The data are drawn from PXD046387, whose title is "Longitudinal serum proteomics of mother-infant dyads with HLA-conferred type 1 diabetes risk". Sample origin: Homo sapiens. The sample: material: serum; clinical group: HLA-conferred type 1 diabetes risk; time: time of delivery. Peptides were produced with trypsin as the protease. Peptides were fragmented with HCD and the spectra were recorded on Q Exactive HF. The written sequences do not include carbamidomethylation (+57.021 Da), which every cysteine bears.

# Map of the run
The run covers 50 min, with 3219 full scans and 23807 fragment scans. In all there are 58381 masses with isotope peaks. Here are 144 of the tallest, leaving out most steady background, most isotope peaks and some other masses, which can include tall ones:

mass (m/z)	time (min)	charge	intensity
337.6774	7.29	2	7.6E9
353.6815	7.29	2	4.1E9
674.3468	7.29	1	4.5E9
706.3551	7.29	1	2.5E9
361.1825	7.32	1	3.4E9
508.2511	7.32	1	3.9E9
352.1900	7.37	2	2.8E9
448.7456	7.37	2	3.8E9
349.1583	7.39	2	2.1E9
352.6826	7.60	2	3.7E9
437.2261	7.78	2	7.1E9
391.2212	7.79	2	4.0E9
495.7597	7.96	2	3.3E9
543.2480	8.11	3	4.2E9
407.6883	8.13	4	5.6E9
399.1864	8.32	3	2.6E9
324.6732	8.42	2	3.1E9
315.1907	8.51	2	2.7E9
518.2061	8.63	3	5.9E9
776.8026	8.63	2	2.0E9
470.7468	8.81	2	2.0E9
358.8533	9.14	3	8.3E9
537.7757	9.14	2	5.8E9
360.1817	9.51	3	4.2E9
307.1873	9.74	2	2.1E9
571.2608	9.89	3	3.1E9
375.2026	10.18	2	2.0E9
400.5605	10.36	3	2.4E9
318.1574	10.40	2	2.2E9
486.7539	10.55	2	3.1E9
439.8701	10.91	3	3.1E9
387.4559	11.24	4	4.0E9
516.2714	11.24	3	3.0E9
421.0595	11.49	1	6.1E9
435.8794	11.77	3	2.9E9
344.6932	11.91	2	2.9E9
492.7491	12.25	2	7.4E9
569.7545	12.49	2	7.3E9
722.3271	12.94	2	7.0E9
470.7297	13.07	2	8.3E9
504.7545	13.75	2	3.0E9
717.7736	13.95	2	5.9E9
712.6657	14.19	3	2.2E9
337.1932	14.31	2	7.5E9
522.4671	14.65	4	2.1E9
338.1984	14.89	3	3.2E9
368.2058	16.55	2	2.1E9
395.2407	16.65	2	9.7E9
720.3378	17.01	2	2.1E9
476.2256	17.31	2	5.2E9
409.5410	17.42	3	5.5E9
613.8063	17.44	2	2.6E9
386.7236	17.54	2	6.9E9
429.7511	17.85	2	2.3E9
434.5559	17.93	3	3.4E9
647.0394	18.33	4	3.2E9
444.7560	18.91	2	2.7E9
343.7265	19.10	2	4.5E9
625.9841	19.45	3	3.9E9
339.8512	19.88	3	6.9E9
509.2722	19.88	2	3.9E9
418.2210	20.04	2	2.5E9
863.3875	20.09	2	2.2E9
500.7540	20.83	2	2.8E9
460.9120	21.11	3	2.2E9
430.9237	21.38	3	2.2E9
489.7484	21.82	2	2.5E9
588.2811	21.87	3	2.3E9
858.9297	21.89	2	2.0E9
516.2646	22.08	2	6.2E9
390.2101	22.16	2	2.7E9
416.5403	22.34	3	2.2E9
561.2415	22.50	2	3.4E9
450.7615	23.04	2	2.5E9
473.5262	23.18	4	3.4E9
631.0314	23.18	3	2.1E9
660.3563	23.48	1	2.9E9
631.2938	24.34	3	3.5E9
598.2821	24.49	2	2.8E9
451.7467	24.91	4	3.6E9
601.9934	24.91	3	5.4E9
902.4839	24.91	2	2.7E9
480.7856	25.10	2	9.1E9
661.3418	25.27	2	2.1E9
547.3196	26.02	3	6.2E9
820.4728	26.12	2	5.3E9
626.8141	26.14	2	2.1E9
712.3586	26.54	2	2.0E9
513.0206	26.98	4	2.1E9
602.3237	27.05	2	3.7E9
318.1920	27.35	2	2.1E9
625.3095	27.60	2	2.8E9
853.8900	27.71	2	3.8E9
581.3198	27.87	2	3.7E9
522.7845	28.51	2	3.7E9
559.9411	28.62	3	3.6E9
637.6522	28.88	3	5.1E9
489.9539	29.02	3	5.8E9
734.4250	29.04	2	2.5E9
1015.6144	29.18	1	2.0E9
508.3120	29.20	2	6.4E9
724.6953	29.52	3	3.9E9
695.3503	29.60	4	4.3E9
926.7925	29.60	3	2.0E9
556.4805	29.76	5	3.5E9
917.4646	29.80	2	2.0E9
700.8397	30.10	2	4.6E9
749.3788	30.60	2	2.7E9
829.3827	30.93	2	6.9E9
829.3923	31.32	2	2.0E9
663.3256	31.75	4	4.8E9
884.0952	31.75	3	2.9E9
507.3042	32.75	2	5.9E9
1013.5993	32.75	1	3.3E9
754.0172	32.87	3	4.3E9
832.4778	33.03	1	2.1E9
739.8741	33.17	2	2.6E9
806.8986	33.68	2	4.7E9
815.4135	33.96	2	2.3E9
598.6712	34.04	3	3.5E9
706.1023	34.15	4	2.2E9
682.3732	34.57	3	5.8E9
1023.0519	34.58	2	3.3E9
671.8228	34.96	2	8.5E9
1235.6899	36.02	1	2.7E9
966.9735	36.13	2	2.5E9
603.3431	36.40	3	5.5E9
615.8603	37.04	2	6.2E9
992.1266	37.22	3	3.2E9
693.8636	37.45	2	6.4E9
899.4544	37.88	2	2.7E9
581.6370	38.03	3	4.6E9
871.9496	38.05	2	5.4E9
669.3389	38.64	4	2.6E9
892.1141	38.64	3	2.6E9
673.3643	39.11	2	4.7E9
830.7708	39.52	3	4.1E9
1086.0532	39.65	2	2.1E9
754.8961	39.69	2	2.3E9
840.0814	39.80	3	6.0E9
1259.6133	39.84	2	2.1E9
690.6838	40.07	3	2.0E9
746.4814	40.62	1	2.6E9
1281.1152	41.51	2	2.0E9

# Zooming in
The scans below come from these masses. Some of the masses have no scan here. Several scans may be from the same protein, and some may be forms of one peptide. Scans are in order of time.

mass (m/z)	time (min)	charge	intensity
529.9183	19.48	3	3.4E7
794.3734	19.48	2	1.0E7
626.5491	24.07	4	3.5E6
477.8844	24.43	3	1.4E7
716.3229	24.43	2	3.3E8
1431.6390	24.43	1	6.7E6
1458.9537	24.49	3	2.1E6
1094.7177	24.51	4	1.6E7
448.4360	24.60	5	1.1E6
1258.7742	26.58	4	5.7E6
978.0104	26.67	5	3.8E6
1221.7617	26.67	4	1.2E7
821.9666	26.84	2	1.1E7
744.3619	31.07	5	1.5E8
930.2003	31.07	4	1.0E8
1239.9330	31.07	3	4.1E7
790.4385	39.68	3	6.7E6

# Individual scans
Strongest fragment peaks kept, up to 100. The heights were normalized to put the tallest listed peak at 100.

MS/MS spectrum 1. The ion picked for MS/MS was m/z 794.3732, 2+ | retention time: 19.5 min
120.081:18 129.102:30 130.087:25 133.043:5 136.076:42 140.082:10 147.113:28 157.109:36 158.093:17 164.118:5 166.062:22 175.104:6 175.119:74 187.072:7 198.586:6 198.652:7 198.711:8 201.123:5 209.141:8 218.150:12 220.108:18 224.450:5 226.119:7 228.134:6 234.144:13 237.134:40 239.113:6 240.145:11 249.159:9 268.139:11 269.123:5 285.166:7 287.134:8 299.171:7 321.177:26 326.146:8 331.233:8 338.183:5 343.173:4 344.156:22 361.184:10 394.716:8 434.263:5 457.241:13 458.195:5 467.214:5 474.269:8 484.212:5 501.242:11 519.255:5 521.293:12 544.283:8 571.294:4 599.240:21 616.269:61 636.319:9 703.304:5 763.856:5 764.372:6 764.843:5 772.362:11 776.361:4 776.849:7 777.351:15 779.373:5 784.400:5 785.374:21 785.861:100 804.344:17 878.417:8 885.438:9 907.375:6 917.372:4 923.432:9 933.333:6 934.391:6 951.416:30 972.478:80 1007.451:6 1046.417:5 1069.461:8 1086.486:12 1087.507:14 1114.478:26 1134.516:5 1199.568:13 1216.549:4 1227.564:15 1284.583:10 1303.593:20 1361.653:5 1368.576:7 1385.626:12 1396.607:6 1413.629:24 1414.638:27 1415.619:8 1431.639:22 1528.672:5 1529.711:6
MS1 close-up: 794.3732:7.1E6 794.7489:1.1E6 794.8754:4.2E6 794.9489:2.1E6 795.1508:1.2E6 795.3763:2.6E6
What each peak is: {"785.861": "parent-NH3^2", "972.478": "y8", "175.119": "y1", "616.269": "b5", "136.076": "immonium Y", "157.109": "y1-H2O", "951.416": "b8", "1414.638": "b12 M+1", "1114.478": "b9", "1413.629": "b12", "1431.639": "y12", "344.156": "y3-NH3", "785.374": "parent-H2O^2", "599.240": "b5-NH3", "120.081": "immonium F", "804.344": "b7", "158.093": "y1-NH3", "1227.564": "b10", "1087.507": "y9", "1199.568": "a10", "457.241": "y4-NH3", "1385.626": "a12", "1086.486": "a9", "501.242": "b4", "268.139": "b2-NH3", "361.184": "y3", "1284.583": "b11", "885.438": "y7", "474.269": "y4", "287.134": "y2-NH3", "285.166": "b2", "187.072": "internal GE", "934.391": "b8-NH3", "1396.607": "b12-NH3", "484.212": "b4-NH3", "703.304": "b6", "784.400": "y6", "343.173": "y3-H2O", "1216.549": "y10"}
Top hit: RQSEDSTFYLGER
Probability: 0.99

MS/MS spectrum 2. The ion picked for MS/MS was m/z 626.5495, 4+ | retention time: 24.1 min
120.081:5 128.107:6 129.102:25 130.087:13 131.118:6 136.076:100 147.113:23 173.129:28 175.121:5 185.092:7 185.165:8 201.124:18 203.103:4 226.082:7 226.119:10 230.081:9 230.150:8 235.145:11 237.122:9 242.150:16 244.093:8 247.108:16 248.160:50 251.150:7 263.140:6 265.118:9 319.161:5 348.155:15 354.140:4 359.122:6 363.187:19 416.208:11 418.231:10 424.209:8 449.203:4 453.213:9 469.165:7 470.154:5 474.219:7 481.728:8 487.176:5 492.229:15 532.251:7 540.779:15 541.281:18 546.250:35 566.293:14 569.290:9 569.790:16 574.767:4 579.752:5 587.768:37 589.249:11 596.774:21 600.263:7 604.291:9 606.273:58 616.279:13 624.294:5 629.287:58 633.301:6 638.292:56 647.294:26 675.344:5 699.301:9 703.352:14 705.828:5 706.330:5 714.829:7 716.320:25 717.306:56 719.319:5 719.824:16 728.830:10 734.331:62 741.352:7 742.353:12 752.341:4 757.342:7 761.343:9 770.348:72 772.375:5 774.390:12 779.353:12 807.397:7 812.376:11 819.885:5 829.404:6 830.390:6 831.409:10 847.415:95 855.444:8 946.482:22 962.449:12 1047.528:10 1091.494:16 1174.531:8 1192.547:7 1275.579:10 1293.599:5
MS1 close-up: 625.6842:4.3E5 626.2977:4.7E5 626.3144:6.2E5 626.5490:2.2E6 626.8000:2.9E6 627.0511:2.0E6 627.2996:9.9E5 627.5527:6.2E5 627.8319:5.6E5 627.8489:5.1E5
What each peak is: {"136.076": "immonium Y", "847.415": "y7", "770.348": "b14-H2O^2", "734.331": "y6", "606.273": "y5", "638.292": "b12-H2O^2", "717.306": "y6-NH3", "248.160": "y2", "587.768": "b11-H2O^2", "546.250": "b10^2", "173.129": "a2", "647.294": "b12^2", "129.102": "y1-H2O", "716.320": "y6-H2O", "147.113": "y1", "946.482": "y8", "596.774": "b11^2", "363.187": "y3", "201.124": "b2", "1091.494": "b10", "247.108": "internal TY-H2O", "242.150": "internal LQ", "719.824": "b13-H2O^2", "492.229": "y4", "703.352": "b6", "566.293": "b5", "130.087": "y1-NH3", "779.353": "b14^2", "962.449": "b9", "774.390": "b7", "416.208": "b8^2", "589.249": "y5-NH3", "1275.579": "b12-H2O", "728.830": "b13^2", "831.409": "b8", "1047.528": "y9", "265.118": "internal TY", "453.213": "b4", "237.122": "internal TY-CO", "244.093": "internal NE", "424.209": "y7^2", "481.728": "b9^2", "230.150": "y2-H2O", "1174.531": "b11-H2O", "474.219": "y4-H2O", "1192.547": "b11", "226.082": "internal NE-H2O", "185.092": "internal TT-H2O", "251.150": "internal HI", "830.390": "y7-NH3", "359.122": "internal NED", "829.404": "y7-H2O", "819.885": "b15-H2O^2", "1293.599": "b12", "487.176": "internal QNED", "203.103": "internal TT", "354.140": "internal TDH"}
Top hit: VTDHIHAGMETTYTVLQNEDTK
Probability: 0.99

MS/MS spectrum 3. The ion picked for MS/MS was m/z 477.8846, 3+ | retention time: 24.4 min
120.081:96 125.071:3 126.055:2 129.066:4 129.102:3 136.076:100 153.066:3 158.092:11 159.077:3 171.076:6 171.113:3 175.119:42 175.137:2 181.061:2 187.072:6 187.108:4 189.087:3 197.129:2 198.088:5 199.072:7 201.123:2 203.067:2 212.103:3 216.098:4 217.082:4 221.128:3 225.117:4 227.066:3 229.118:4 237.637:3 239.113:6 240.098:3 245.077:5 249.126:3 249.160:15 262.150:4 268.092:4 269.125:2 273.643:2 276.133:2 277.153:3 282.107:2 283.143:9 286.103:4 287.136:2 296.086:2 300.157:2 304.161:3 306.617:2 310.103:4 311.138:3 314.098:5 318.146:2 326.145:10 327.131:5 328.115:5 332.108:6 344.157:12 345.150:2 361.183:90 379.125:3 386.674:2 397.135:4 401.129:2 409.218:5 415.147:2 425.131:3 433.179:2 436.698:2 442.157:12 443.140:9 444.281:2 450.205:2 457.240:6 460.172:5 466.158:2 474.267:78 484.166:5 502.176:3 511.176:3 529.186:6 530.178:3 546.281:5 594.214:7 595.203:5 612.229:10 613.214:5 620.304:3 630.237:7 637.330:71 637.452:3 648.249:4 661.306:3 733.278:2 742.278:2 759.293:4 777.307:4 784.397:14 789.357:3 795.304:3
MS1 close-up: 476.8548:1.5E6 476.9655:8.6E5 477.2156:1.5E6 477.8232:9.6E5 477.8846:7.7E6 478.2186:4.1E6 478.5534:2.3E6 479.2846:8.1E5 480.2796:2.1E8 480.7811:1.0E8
Against scan 1, this peptide measures about 156.10 Da lighter. Shared peaks include scan 1's y1, y3, y4 and y6. Shifted by that mass: that scan's b5 to 460.172 (b4 here), b7 to 648.249 (b6 here).
What each peak is: {"136.076": "immonium Y", "120.081": "immonium F", "361.183": "y3", "474.267": "y4", "637.330": "y5", "175.119": "y1", "249.160": "internal YL-CO", "784.397": "y6", "344.157": "y3-NH3", "442.157": "b4-H2O", "158.092": "y1-NH3", "443.140": "b4-NH3", "283.143": "internal FY-CO", "199.072": "b2-NH3", "630.237": "b6-H2O", "332.108": "internal SED", "529.186": "b5-H2O", "457.240": "y4-NH3", "187.072": "internal GE", "171.076": "internal ST-H2O", "198.088": "b2-H2O", "327.131": "b3-H2O", "328.115": "b3-NH3", "460.172": "b4", "245.077": "internal ED", "314.098": "internal SED-H2O", "648.249": "b6", "217.082": "internal SE", "216.098": "b2", "777.307": "b7-H2O", "304.161": "y2", "277.153": "internal YL", "620.304": "y5-NH3", "171.113": "internal LG", "237.637": "y4^2", "159.077": "internal GE-CO", "311.138": "internal FY", "227.066": "internal ED-H2O", "530.178": "b5-NH3", "189.087": "internal ST", "203.067": "internal DS", "287.136": "y2-NH3", "300.157": "internal LGE"}
Top hit: QSEDSTFYLGER
Probability: 0.99

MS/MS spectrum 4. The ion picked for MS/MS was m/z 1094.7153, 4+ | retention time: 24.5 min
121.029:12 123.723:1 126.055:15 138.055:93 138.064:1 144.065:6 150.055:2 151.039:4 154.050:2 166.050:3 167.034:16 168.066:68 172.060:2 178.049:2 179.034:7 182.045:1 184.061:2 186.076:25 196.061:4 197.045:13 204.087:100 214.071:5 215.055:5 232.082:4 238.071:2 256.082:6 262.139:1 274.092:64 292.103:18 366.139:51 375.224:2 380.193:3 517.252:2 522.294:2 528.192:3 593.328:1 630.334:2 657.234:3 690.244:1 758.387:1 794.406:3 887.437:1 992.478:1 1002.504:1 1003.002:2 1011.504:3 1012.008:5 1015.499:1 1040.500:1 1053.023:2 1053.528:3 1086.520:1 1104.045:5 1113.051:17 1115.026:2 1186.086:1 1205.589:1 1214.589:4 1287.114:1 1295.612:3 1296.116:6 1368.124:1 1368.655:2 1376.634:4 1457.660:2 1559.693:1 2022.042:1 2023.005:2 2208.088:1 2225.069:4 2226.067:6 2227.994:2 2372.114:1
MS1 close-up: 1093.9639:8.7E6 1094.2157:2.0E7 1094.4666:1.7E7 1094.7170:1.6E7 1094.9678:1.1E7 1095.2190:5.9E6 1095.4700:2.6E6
What each peak is: {"204.087": "ox HexNAc", "138.055": "ox HexNAc fragment", "168.066": "ox HexNAc-2H2O", "366.139": "ox HexHexNAc", "186.076": "ox HexNAc-H2O", "1113.051": "Y1^2", "2226.067": "Y1 M+1", "144.065": "ox HexNAc fragment", "1296.116": "Y3^2 M+1", "1012.008": "Y0^2 M+1", "1214.589": "Y2^2", "1376.634": "Y4^2", "2225.069": "Y1", "528.192": "ox Hex2HexNAc", "1011.504": "Y0^2", "1295.612": "Y3^2", "794.406": "y7", "380.193": "b3", "630.334": "b5", "522.294": "y4", "517.252": "b4", "375.224": "y3", "1457.660": "Y5^2", "593.328": "y5", "887.437": "b7", "758.387": "b6", "262.139": "y2", "1015.499": "b8"}
Top hit: ELHHLQEQNVSNAFLDK, glycosylated (about 2353 Da of glycan, composition uncertain), taking the precursor as the M+1 isotope peak
Probability: 0.90

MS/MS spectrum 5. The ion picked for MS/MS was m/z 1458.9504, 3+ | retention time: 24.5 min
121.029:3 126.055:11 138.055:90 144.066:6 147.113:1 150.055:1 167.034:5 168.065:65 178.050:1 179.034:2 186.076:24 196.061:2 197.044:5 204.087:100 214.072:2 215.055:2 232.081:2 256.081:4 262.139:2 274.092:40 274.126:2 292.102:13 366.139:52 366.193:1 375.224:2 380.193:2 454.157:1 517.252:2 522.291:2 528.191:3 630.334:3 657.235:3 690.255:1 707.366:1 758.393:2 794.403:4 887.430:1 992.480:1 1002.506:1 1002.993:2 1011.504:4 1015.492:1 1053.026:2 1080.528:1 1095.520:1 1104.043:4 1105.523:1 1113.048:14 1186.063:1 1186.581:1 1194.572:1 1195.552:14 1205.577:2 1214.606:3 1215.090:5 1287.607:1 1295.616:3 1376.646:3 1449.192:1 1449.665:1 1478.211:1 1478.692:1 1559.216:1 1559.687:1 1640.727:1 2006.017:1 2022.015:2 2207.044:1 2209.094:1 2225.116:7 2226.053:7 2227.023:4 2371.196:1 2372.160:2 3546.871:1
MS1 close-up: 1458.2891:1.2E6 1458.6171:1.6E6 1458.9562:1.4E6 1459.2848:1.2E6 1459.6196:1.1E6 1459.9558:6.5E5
What each peak is: {"204.087": "ox HexNAc", "138.055": "ox HexNAc fragment", "168.065": "ox HexNAc-2H2O", "366.139": "ox HexHexNAc", "274.092": "ox NeuAc-H2O", "186.076": "ox HexNAc-H2O", "1113.048": "Y1^2", "292.102": "ox NeuAc", "144.066": "ox HexNAc fragment", "1011.504": "Y0^2", "794.403": "y7", "528.191": "ox Hex2HexNAc", "1295.616": "Y3^2", "657.235": "ox HexHexNAcNeuAc", "1376.646": "Y4^2", "630.334": "b5", "517.252": "b4", "380.193": "b3", "375.224": "y3", "522.291": "y4", "2022.015": "Y0", "262.139": "y2", "758.393": "b6", "1015.492": "b8", "887.430": "b7", "1186.063": "Y1+Fuc^2", "147.113": "y1", "1287.607": "Y2+Fuc^2", "707.366": "y6"}
Top hit: ELHHLQEQN(HexNAc4Hex5Fuc1NeuAc2)VSNAFLDK isolated at M+2
Probability: 0.90

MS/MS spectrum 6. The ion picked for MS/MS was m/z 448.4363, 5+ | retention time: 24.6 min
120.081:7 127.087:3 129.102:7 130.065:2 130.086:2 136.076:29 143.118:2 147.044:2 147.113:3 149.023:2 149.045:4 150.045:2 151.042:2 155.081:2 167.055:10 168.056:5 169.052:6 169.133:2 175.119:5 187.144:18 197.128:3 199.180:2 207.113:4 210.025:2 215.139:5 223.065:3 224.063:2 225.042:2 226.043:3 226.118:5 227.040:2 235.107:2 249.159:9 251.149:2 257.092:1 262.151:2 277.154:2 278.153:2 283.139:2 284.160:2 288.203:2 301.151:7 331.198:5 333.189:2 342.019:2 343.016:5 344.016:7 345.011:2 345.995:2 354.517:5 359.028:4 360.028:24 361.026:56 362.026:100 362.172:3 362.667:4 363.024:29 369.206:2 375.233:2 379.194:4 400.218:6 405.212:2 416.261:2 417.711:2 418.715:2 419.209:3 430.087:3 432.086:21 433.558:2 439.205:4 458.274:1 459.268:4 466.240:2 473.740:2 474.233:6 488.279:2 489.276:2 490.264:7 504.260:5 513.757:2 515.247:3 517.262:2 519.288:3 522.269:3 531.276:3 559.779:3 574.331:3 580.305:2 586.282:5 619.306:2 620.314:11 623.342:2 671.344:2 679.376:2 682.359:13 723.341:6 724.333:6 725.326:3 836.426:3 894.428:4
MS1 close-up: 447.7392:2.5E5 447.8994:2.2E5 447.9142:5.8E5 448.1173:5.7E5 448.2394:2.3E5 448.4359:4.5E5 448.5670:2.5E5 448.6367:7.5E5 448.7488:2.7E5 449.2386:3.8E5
What each peak is: {"129.102": "y1-H2O", "301.151": "y3", "724.333": "b6", "400.218": "y4", "723.341": "y7", "474.233": "y9-NH3^2", "226.118": "y2-H2O", "586.282": "y6", "504.260": "b9^2", "354.517": "y10^3", "362.667": "b6^2", "894.428": "b8", "439.205": "b8-NH3^2", "515.247": "y5", "147.113": "y1", "836.426": "y8", "362.172": "y7^2", "531.276": "y10^2", "419.209": "b7^2", "559.779": "y11^2", "522.269": "y10-H2O^2", "283.139": "y3-H2O", "580.305": "b11-H2O^2", "473.740": "y9-H2O^2", "418.715": "y8^2", "130.086": "y1-NH3"}
Top hit: KAEEEHLGILGPQLHADVGD(-h2o)K
Probability: 0.90

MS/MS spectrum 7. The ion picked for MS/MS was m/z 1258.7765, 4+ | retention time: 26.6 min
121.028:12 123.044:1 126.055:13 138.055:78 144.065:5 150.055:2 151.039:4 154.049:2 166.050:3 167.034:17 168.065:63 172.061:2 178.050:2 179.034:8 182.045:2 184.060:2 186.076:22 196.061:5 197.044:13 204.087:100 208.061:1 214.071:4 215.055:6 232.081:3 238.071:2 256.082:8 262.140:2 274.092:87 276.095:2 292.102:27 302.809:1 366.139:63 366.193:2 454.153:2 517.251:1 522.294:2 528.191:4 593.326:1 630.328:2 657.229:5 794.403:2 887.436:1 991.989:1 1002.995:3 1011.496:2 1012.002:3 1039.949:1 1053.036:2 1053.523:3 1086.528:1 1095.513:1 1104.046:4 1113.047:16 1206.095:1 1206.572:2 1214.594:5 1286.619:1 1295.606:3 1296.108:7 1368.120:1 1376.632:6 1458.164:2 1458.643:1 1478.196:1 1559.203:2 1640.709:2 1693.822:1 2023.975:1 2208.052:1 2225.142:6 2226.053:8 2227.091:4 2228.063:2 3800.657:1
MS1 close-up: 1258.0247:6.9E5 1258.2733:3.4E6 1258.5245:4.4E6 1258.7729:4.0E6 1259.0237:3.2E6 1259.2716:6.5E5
What each peak is: {"204.087": "ox HexNAc", "138.055": "ox HexNAc fragment", "366.139": "ox HexHexNAc", "168.065": "ox HexNAc-2H2O", "186.076": "ox HexNAc-H2O", "1113.047": "Y1^2", "1296.108": "Y3^2 M+1", "1376.632": "Y4^2", "144.065": "ox HexNAc fragment", "1214.594": "Y2^2", "528.191": "ox Hex2HexNAc", "1295.606": "Y3^2", "1012.002": "Y0^2 M+1", "262.140": "y2", "794.403": "y7", "1011.496": "Y0^2", "522.294": "y4", "517.251": "b4", "593.326": "y5", "887.436": "b7"}
Top hit: ELHHLQEQNVSNAFLDK, glycosylated (about 3010 Da of glycan, composition uncertain)
Probability: 0.90

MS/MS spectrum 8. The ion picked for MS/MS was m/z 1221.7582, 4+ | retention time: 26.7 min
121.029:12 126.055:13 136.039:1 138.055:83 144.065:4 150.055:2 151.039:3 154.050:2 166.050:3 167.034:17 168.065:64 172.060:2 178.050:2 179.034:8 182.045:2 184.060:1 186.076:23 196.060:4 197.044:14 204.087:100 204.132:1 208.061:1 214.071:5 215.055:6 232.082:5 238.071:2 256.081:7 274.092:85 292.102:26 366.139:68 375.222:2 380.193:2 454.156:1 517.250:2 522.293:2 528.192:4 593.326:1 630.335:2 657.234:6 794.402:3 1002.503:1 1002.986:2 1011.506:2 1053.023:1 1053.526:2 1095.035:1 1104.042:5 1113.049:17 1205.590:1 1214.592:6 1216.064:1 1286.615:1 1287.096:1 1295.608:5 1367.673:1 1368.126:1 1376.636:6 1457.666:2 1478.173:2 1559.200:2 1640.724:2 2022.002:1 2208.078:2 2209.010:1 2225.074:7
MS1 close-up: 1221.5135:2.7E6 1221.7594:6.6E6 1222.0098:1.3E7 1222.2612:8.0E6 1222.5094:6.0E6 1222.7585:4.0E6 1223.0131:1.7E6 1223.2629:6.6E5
What each peak is: {"204.087": "ox HexNAc", "274.092": "ox NeuAc-H2O", "138.055": "ox HexNAc fragment", "366.139": "ox HexHexNAc", "168.065": "ox HexNAc-2H2O", "292.102": "ox NeuAc", "186.076": "ox HexNAc-H2O", "1113.049": "Y1^2", "2225.074": "Y1", "657.234": "ox HexHexNAcNeuAc", "1376.636": "Y4^2", "1214.592": "Y2^2", "1295.608": "Y3^2", "144.065": "ox HexNAc fragment", "528.192": "ox Hex2HexNAc", "794.402": "y7", "1011.506": "Y0^2", "380.193": "b3", "1457.666": "Y5^2", "375.222": "y3", "522.293": "y4", "630.335": "b5", "517.250": "b4", "2022.002": "Y0", "593.326": "y5"}
Top hit: ELHHLQEQN(HexNAc5Hex6NeuAc3)VSNAFLDK isolated at M+1
Probability: 0.90

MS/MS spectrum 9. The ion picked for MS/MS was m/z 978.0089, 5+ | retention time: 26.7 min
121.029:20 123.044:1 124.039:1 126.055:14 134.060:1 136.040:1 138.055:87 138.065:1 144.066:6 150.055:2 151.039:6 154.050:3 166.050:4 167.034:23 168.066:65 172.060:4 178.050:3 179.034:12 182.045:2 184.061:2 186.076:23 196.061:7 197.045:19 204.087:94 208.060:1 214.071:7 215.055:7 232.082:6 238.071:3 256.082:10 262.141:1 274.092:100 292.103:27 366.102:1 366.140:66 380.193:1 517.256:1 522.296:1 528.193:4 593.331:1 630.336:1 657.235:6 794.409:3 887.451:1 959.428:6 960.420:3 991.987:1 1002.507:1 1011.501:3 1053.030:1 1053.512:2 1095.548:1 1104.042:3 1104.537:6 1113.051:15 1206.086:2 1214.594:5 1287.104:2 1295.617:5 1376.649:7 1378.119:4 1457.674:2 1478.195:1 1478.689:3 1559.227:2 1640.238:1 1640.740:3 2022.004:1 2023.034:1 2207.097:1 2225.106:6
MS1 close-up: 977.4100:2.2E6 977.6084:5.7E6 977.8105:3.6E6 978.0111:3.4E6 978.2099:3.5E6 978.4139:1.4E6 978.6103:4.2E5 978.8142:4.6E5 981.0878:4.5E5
What each peak is: {"204.087": "ox HexNAc", "138.055": "ox HexNAc fragment", "366.140": "ox HexHexNAc", "168.066": "ox HexNAc-2H2O", "186.076": "ox HexNAc-H2O", "1113.051": "Y1^2", "1376.649": "Y4^2", "2225.106": "Y1", "144.066": "ox HexNAc fragment", "1214.594": "Y2^2", "1295.617": "Y3^2", "528.193": "ox Hex2HexNAc", "1011.501": "Y0^2", "794.409": "y7", "1457.674": "Y5^2", "522.296": "y4", "630.336": "b5", "887.451": "b7", "2022.004": "Y0", "517.256": "b4", "593.331": "y5", "380.193": "b3", "262.141": "y2"}
Top hit: ELHHLQEQNVSNAFLDK plus an N-glycan near 2864 Da; its composition is open
Probability: 0.90

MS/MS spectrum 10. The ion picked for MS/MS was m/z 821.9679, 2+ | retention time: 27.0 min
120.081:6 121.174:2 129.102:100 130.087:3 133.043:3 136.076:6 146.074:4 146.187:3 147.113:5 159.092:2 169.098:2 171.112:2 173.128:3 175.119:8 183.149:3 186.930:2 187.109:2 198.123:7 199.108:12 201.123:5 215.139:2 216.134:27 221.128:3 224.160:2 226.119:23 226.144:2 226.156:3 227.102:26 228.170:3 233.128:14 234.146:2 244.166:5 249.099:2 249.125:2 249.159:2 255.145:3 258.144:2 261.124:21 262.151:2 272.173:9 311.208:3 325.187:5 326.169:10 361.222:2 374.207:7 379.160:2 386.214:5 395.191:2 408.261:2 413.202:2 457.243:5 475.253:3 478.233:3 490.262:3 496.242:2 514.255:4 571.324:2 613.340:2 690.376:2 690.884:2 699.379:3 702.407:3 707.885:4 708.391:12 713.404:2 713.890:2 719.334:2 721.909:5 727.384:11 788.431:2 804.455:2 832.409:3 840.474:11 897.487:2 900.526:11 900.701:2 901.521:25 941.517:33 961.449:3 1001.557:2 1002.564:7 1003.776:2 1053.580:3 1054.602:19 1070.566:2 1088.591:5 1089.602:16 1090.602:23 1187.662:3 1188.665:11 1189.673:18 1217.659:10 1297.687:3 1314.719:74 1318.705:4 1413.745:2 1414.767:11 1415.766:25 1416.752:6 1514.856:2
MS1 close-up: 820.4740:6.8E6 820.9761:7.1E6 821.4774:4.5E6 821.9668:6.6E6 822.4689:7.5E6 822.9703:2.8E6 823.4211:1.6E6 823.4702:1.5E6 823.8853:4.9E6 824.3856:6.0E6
What each peak is: {"1314.719": "y11", "941.517": "y8", "1054.602": "y9", "727.384": "y6", "840.474": "y7", "1217.659": "y10", "272.173": "y2", "175.119": "y1", "374.207": "internal PYI", "136.076": "immonium Y", "325.187": "internal LNP", "721.909": "y12^2", "201.123": "b2", "386.214": "y3", "475.253": "internal PYIT", "173.128": "a2", "311.208": "b3-H2O", "255.145": "y2-NH3", "1297.687": "y11-NH3", "408.261": "b4-H2O", "571.324": "b5-H2O", "613.340": "y5", "713.404": "y12-NH3^2"}
Top hit: LSKPYITINNLNPR
Probability: 0.99
Likely interfering peptide: KVPQVSTPTLVEVSR (2+), giving b2 228.170, y2 262.151, y3 361.222, y4 490.262, y9 1001.557, y10 1088.591, y11 1187.662

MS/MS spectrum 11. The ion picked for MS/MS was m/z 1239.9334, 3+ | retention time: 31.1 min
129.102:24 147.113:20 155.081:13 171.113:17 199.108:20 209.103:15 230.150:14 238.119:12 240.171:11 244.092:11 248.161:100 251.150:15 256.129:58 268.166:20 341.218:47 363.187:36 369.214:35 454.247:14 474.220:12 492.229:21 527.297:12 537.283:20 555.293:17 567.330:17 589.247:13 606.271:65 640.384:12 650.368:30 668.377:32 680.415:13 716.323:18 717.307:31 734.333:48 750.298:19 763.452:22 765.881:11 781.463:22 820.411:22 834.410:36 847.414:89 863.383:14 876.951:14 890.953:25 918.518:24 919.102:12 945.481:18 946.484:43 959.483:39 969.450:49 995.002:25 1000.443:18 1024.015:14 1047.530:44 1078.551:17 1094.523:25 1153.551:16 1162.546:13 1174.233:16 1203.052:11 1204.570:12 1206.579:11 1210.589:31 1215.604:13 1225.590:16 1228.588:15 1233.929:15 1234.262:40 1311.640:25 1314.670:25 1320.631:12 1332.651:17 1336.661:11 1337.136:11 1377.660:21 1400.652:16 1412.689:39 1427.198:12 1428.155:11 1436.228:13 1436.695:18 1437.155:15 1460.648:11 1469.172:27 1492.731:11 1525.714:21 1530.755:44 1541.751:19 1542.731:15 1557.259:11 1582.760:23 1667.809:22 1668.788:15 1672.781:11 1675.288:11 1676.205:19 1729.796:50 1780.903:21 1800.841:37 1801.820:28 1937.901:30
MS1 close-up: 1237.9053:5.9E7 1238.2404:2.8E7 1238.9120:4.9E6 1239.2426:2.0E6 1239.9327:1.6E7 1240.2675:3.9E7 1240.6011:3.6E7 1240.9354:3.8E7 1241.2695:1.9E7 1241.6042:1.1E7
Against scan 2, the neutral mass is about 1214.61 Da heavier. The peaks in common include that scan's y2, y3, y4, y5, y6, y7, y8 and y9. Shifted by that mass, divided by the ion's charge: that scan's b4 to 1667.809 (b14 here), b5 to 1780.903 (b15 here), b10^2 to 1153.551 (b20^2 here).
What each peak is: {"248.161": "y2", "847.414": "y7", "606.271": "y5", "256.129": "b3", "1729.796": "y15", "969.450": "y17^2", "734.333": "y6", "341.218": "a4", "1047.530": "y9", "1530.755": "b13", "946.484": "y8", "1234.262": "parent-NH3^3", "959.483": "b16^2", "1412.689": "y12", "1800.841": "y16", "363.187": "y3", "834.410": "b14^2", "369.214": "b4", "668.377": "b6", "717.307": "y6-NH3", "1210.589": "y10", "650.368": "b6-H2O", "1937.901": "y17", "1469.172": "y25^2", "995.002": "b17^2", "1094.523": "y19^2", "890.953": "b15^2", "1314.670": "b11", "1311.640": "y11", "129.102": "y1-H2O", "918.518": "b8", "763.452": "b7-H2O", "781.463": "b7", "1667.809": "b14", "492.229": "y4", "1525.714": "y26^2", "1377.660": "b24-H2O^2", "1780.903": "b15", "537.283": "b5-H2O", "268.166": "internal PGI", "199.108": "b2", "147.113": "y1", "1541.751": "y13", "716.323": "y6-H2O", "171.113": "a2", "555.293": "b5", "1078.551": "b9", "567.330": "internal PGIWL", "1153.551": "b20^2", "1400.652": "y24^2", "209.103": "internal HA", "1233.929": "parent-H2O^3", "251.150": "internal LH", "454.247": "internal PGIW", "230.150": "y2-H2O", "1215.604": "b10", "589.247": "y5-NH3", "155.081": "internal PG", "680.415": "internal PGIWLL", "238.119": "b3-H2O", "474.220": "y4-H2O", "640.384": "a6", "1320.631": "y23^2", "1427.198": "b25-H2O^2", "527.297": "a5", "1492.731": "b26^2", "1675.288": "y28^2", "1460.648": "y25-NH3^2", "244.092": "internal NE", "1672.781": "y14", "765.881": "b13^2"}
Top hit: TPGIWLLHCHVTDHIHAGMETTYTVLQNEDTK
Probability: 0.99

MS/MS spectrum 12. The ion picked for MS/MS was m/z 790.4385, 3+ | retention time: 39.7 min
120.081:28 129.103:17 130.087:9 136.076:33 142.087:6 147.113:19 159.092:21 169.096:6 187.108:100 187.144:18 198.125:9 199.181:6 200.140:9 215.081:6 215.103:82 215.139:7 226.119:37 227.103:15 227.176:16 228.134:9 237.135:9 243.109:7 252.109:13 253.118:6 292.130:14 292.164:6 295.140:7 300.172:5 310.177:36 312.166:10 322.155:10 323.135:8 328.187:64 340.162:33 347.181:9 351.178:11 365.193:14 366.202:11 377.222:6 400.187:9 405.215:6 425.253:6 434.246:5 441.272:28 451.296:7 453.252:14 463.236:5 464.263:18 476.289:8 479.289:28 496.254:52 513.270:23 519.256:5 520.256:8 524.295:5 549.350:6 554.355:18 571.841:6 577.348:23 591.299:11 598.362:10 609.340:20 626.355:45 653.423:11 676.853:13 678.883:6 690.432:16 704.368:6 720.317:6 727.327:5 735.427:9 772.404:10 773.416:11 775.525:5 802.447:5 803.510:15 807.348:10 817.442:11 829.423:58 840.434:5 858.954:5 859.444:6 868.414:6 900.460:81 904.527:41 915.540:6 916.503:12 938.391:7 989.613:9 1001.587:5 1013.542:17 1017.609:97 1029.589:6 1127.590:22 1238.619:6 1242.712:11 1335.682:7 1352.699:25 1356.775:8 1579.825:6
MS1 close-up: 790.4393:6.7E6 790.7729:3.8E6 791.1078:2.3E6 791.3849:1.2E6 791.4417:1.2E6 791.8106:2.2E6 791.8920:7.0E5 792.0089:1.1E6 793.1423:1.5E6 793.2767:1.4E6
What each peak is: {"187.108": "a2", "1017.609": "b9", "215.103": "b2", "900.460": "y7", "328.187": "b3", "829.423": "y6", "496.254": "y3", "904.527": "b8", "226.119": "internal PQ", "310.177": "y2", "136.076": "immonium Y", "340.162": "internal PQN", "441.272": "b4", "1352.699": "y11", "1127.590": "y9", "159.092": "immonium W", "609.340": "y4", "147.113": "y1", "554.355": "b5", "464.263": "internal LVHN", "129.103": "y1-H2O", "1013.542": "y8", "227.176": "internal LL", "365.193": "internal HNL", "292.130": "internal AGY", "252.109": "internal HN", "676.853": "y11^2", "351.178": "internal VHN", "1242.712": "b11", "653.423": "b6", "772.404": "y5", "198.125": "internal PQ-CO", "735.427": "b13^2", "200.140": "internal NL-CO", "228.134": "internal NL", "989.613": "a9", "130.087": "y1-NH3", "237.135": "internal VH", "520.256": "internal GYIW", "1356.775": "b12", "243.109": "internal QN", "1335.682": "y11-NH3", "199.181": "internal LL-CO", "678.883": "b12^2", "1238.619": "y10-NH3", "405.215": "internal LAGY", "1579.825": "y13", "292.164": "y2-H2O", "858.954": "y14^2", "300.172": "internal IW", "463.236": "internal YIW"}
Top hit: DVLLLVHNLPQNLAGYIWYK
Probability: 0.99

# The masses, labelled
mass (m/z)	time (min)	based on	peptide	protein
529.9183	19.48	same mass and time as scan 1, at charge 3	RQSEDSTFYLGER	CP
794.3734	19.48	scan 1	RQSEDSTFYLGER	CP
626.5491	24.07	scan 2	VTDHIHAGMETTYTVLQNEDTK	CP
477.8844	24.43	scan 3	QSEDSTFYLGER	CP
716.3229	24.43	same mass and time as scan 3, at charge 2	QSEDSTFYLGER	CP
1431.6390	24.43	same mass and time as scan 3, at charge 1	QSEDSTFYLGER	CP
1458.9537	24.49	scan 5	ELHHLQEQN(HexNAc4Hex5Fuc1NeuAc2)VSNAFLDK isolated at M+2	CP
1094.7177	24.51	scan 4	ELHHLQEQNVSNAFLDK plus an N-glycan near 2353 Da; its composition is open, taking the precursor as the M+1 isotope peak	CP
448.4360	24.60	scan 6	KAEEEHLGILGPQLHADVGD(-h2o)K	CP
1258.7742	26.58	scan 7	ELHHLQEQNVSNAFLDK with an N-glycan of about 3010 Da, composition not settled	CP
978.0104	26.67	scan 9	ELHHLQEQNVSNAFLDK, glycosylated (about 2864 Da of glycan, composition uncertain)	CP
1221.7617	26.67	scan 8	ELHHLQEQN(HexNAc5Hex6NeuAc3)VSNAFLDK isolated at M+1	CP
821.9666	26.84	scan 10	LSKPYITINNLNPR	PSG4
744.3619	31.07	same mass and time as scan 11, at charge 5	TPGIWLLHCHVTDHIHAGMETTYTVLQNEDTK	CP
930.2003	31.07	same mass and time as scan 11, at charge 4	TPGIWLLHCHVTDHIHAGMETTYTVLQNEDTK	CP
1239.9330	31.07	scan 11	TPGIWLLHCHVTDHIHAGMETTYTVLQNEDTK	CP
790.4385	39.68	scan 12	DVLLLVHNLPQNLAGYIWYK	PSG4 (or a close relative)

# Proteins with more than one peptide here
- Scans 1, 2, 3, 4, 5, 6, 7, 8, 9 and 11: 6 peptides of Ceruloplasmin (CP, P00450). These scans cover residues 720-732, 754-770, 799-819 and 1032-1063 of its 1065 residues.
- Scans 10 and 12: 2 peptides of Pregnancy-specific beta-1-glycoprotein 4 (PSG4, Q00888). These scans cover residues 50-69 and 239-252 of its 419 residues. 1 of the peptides could also come from a close relative.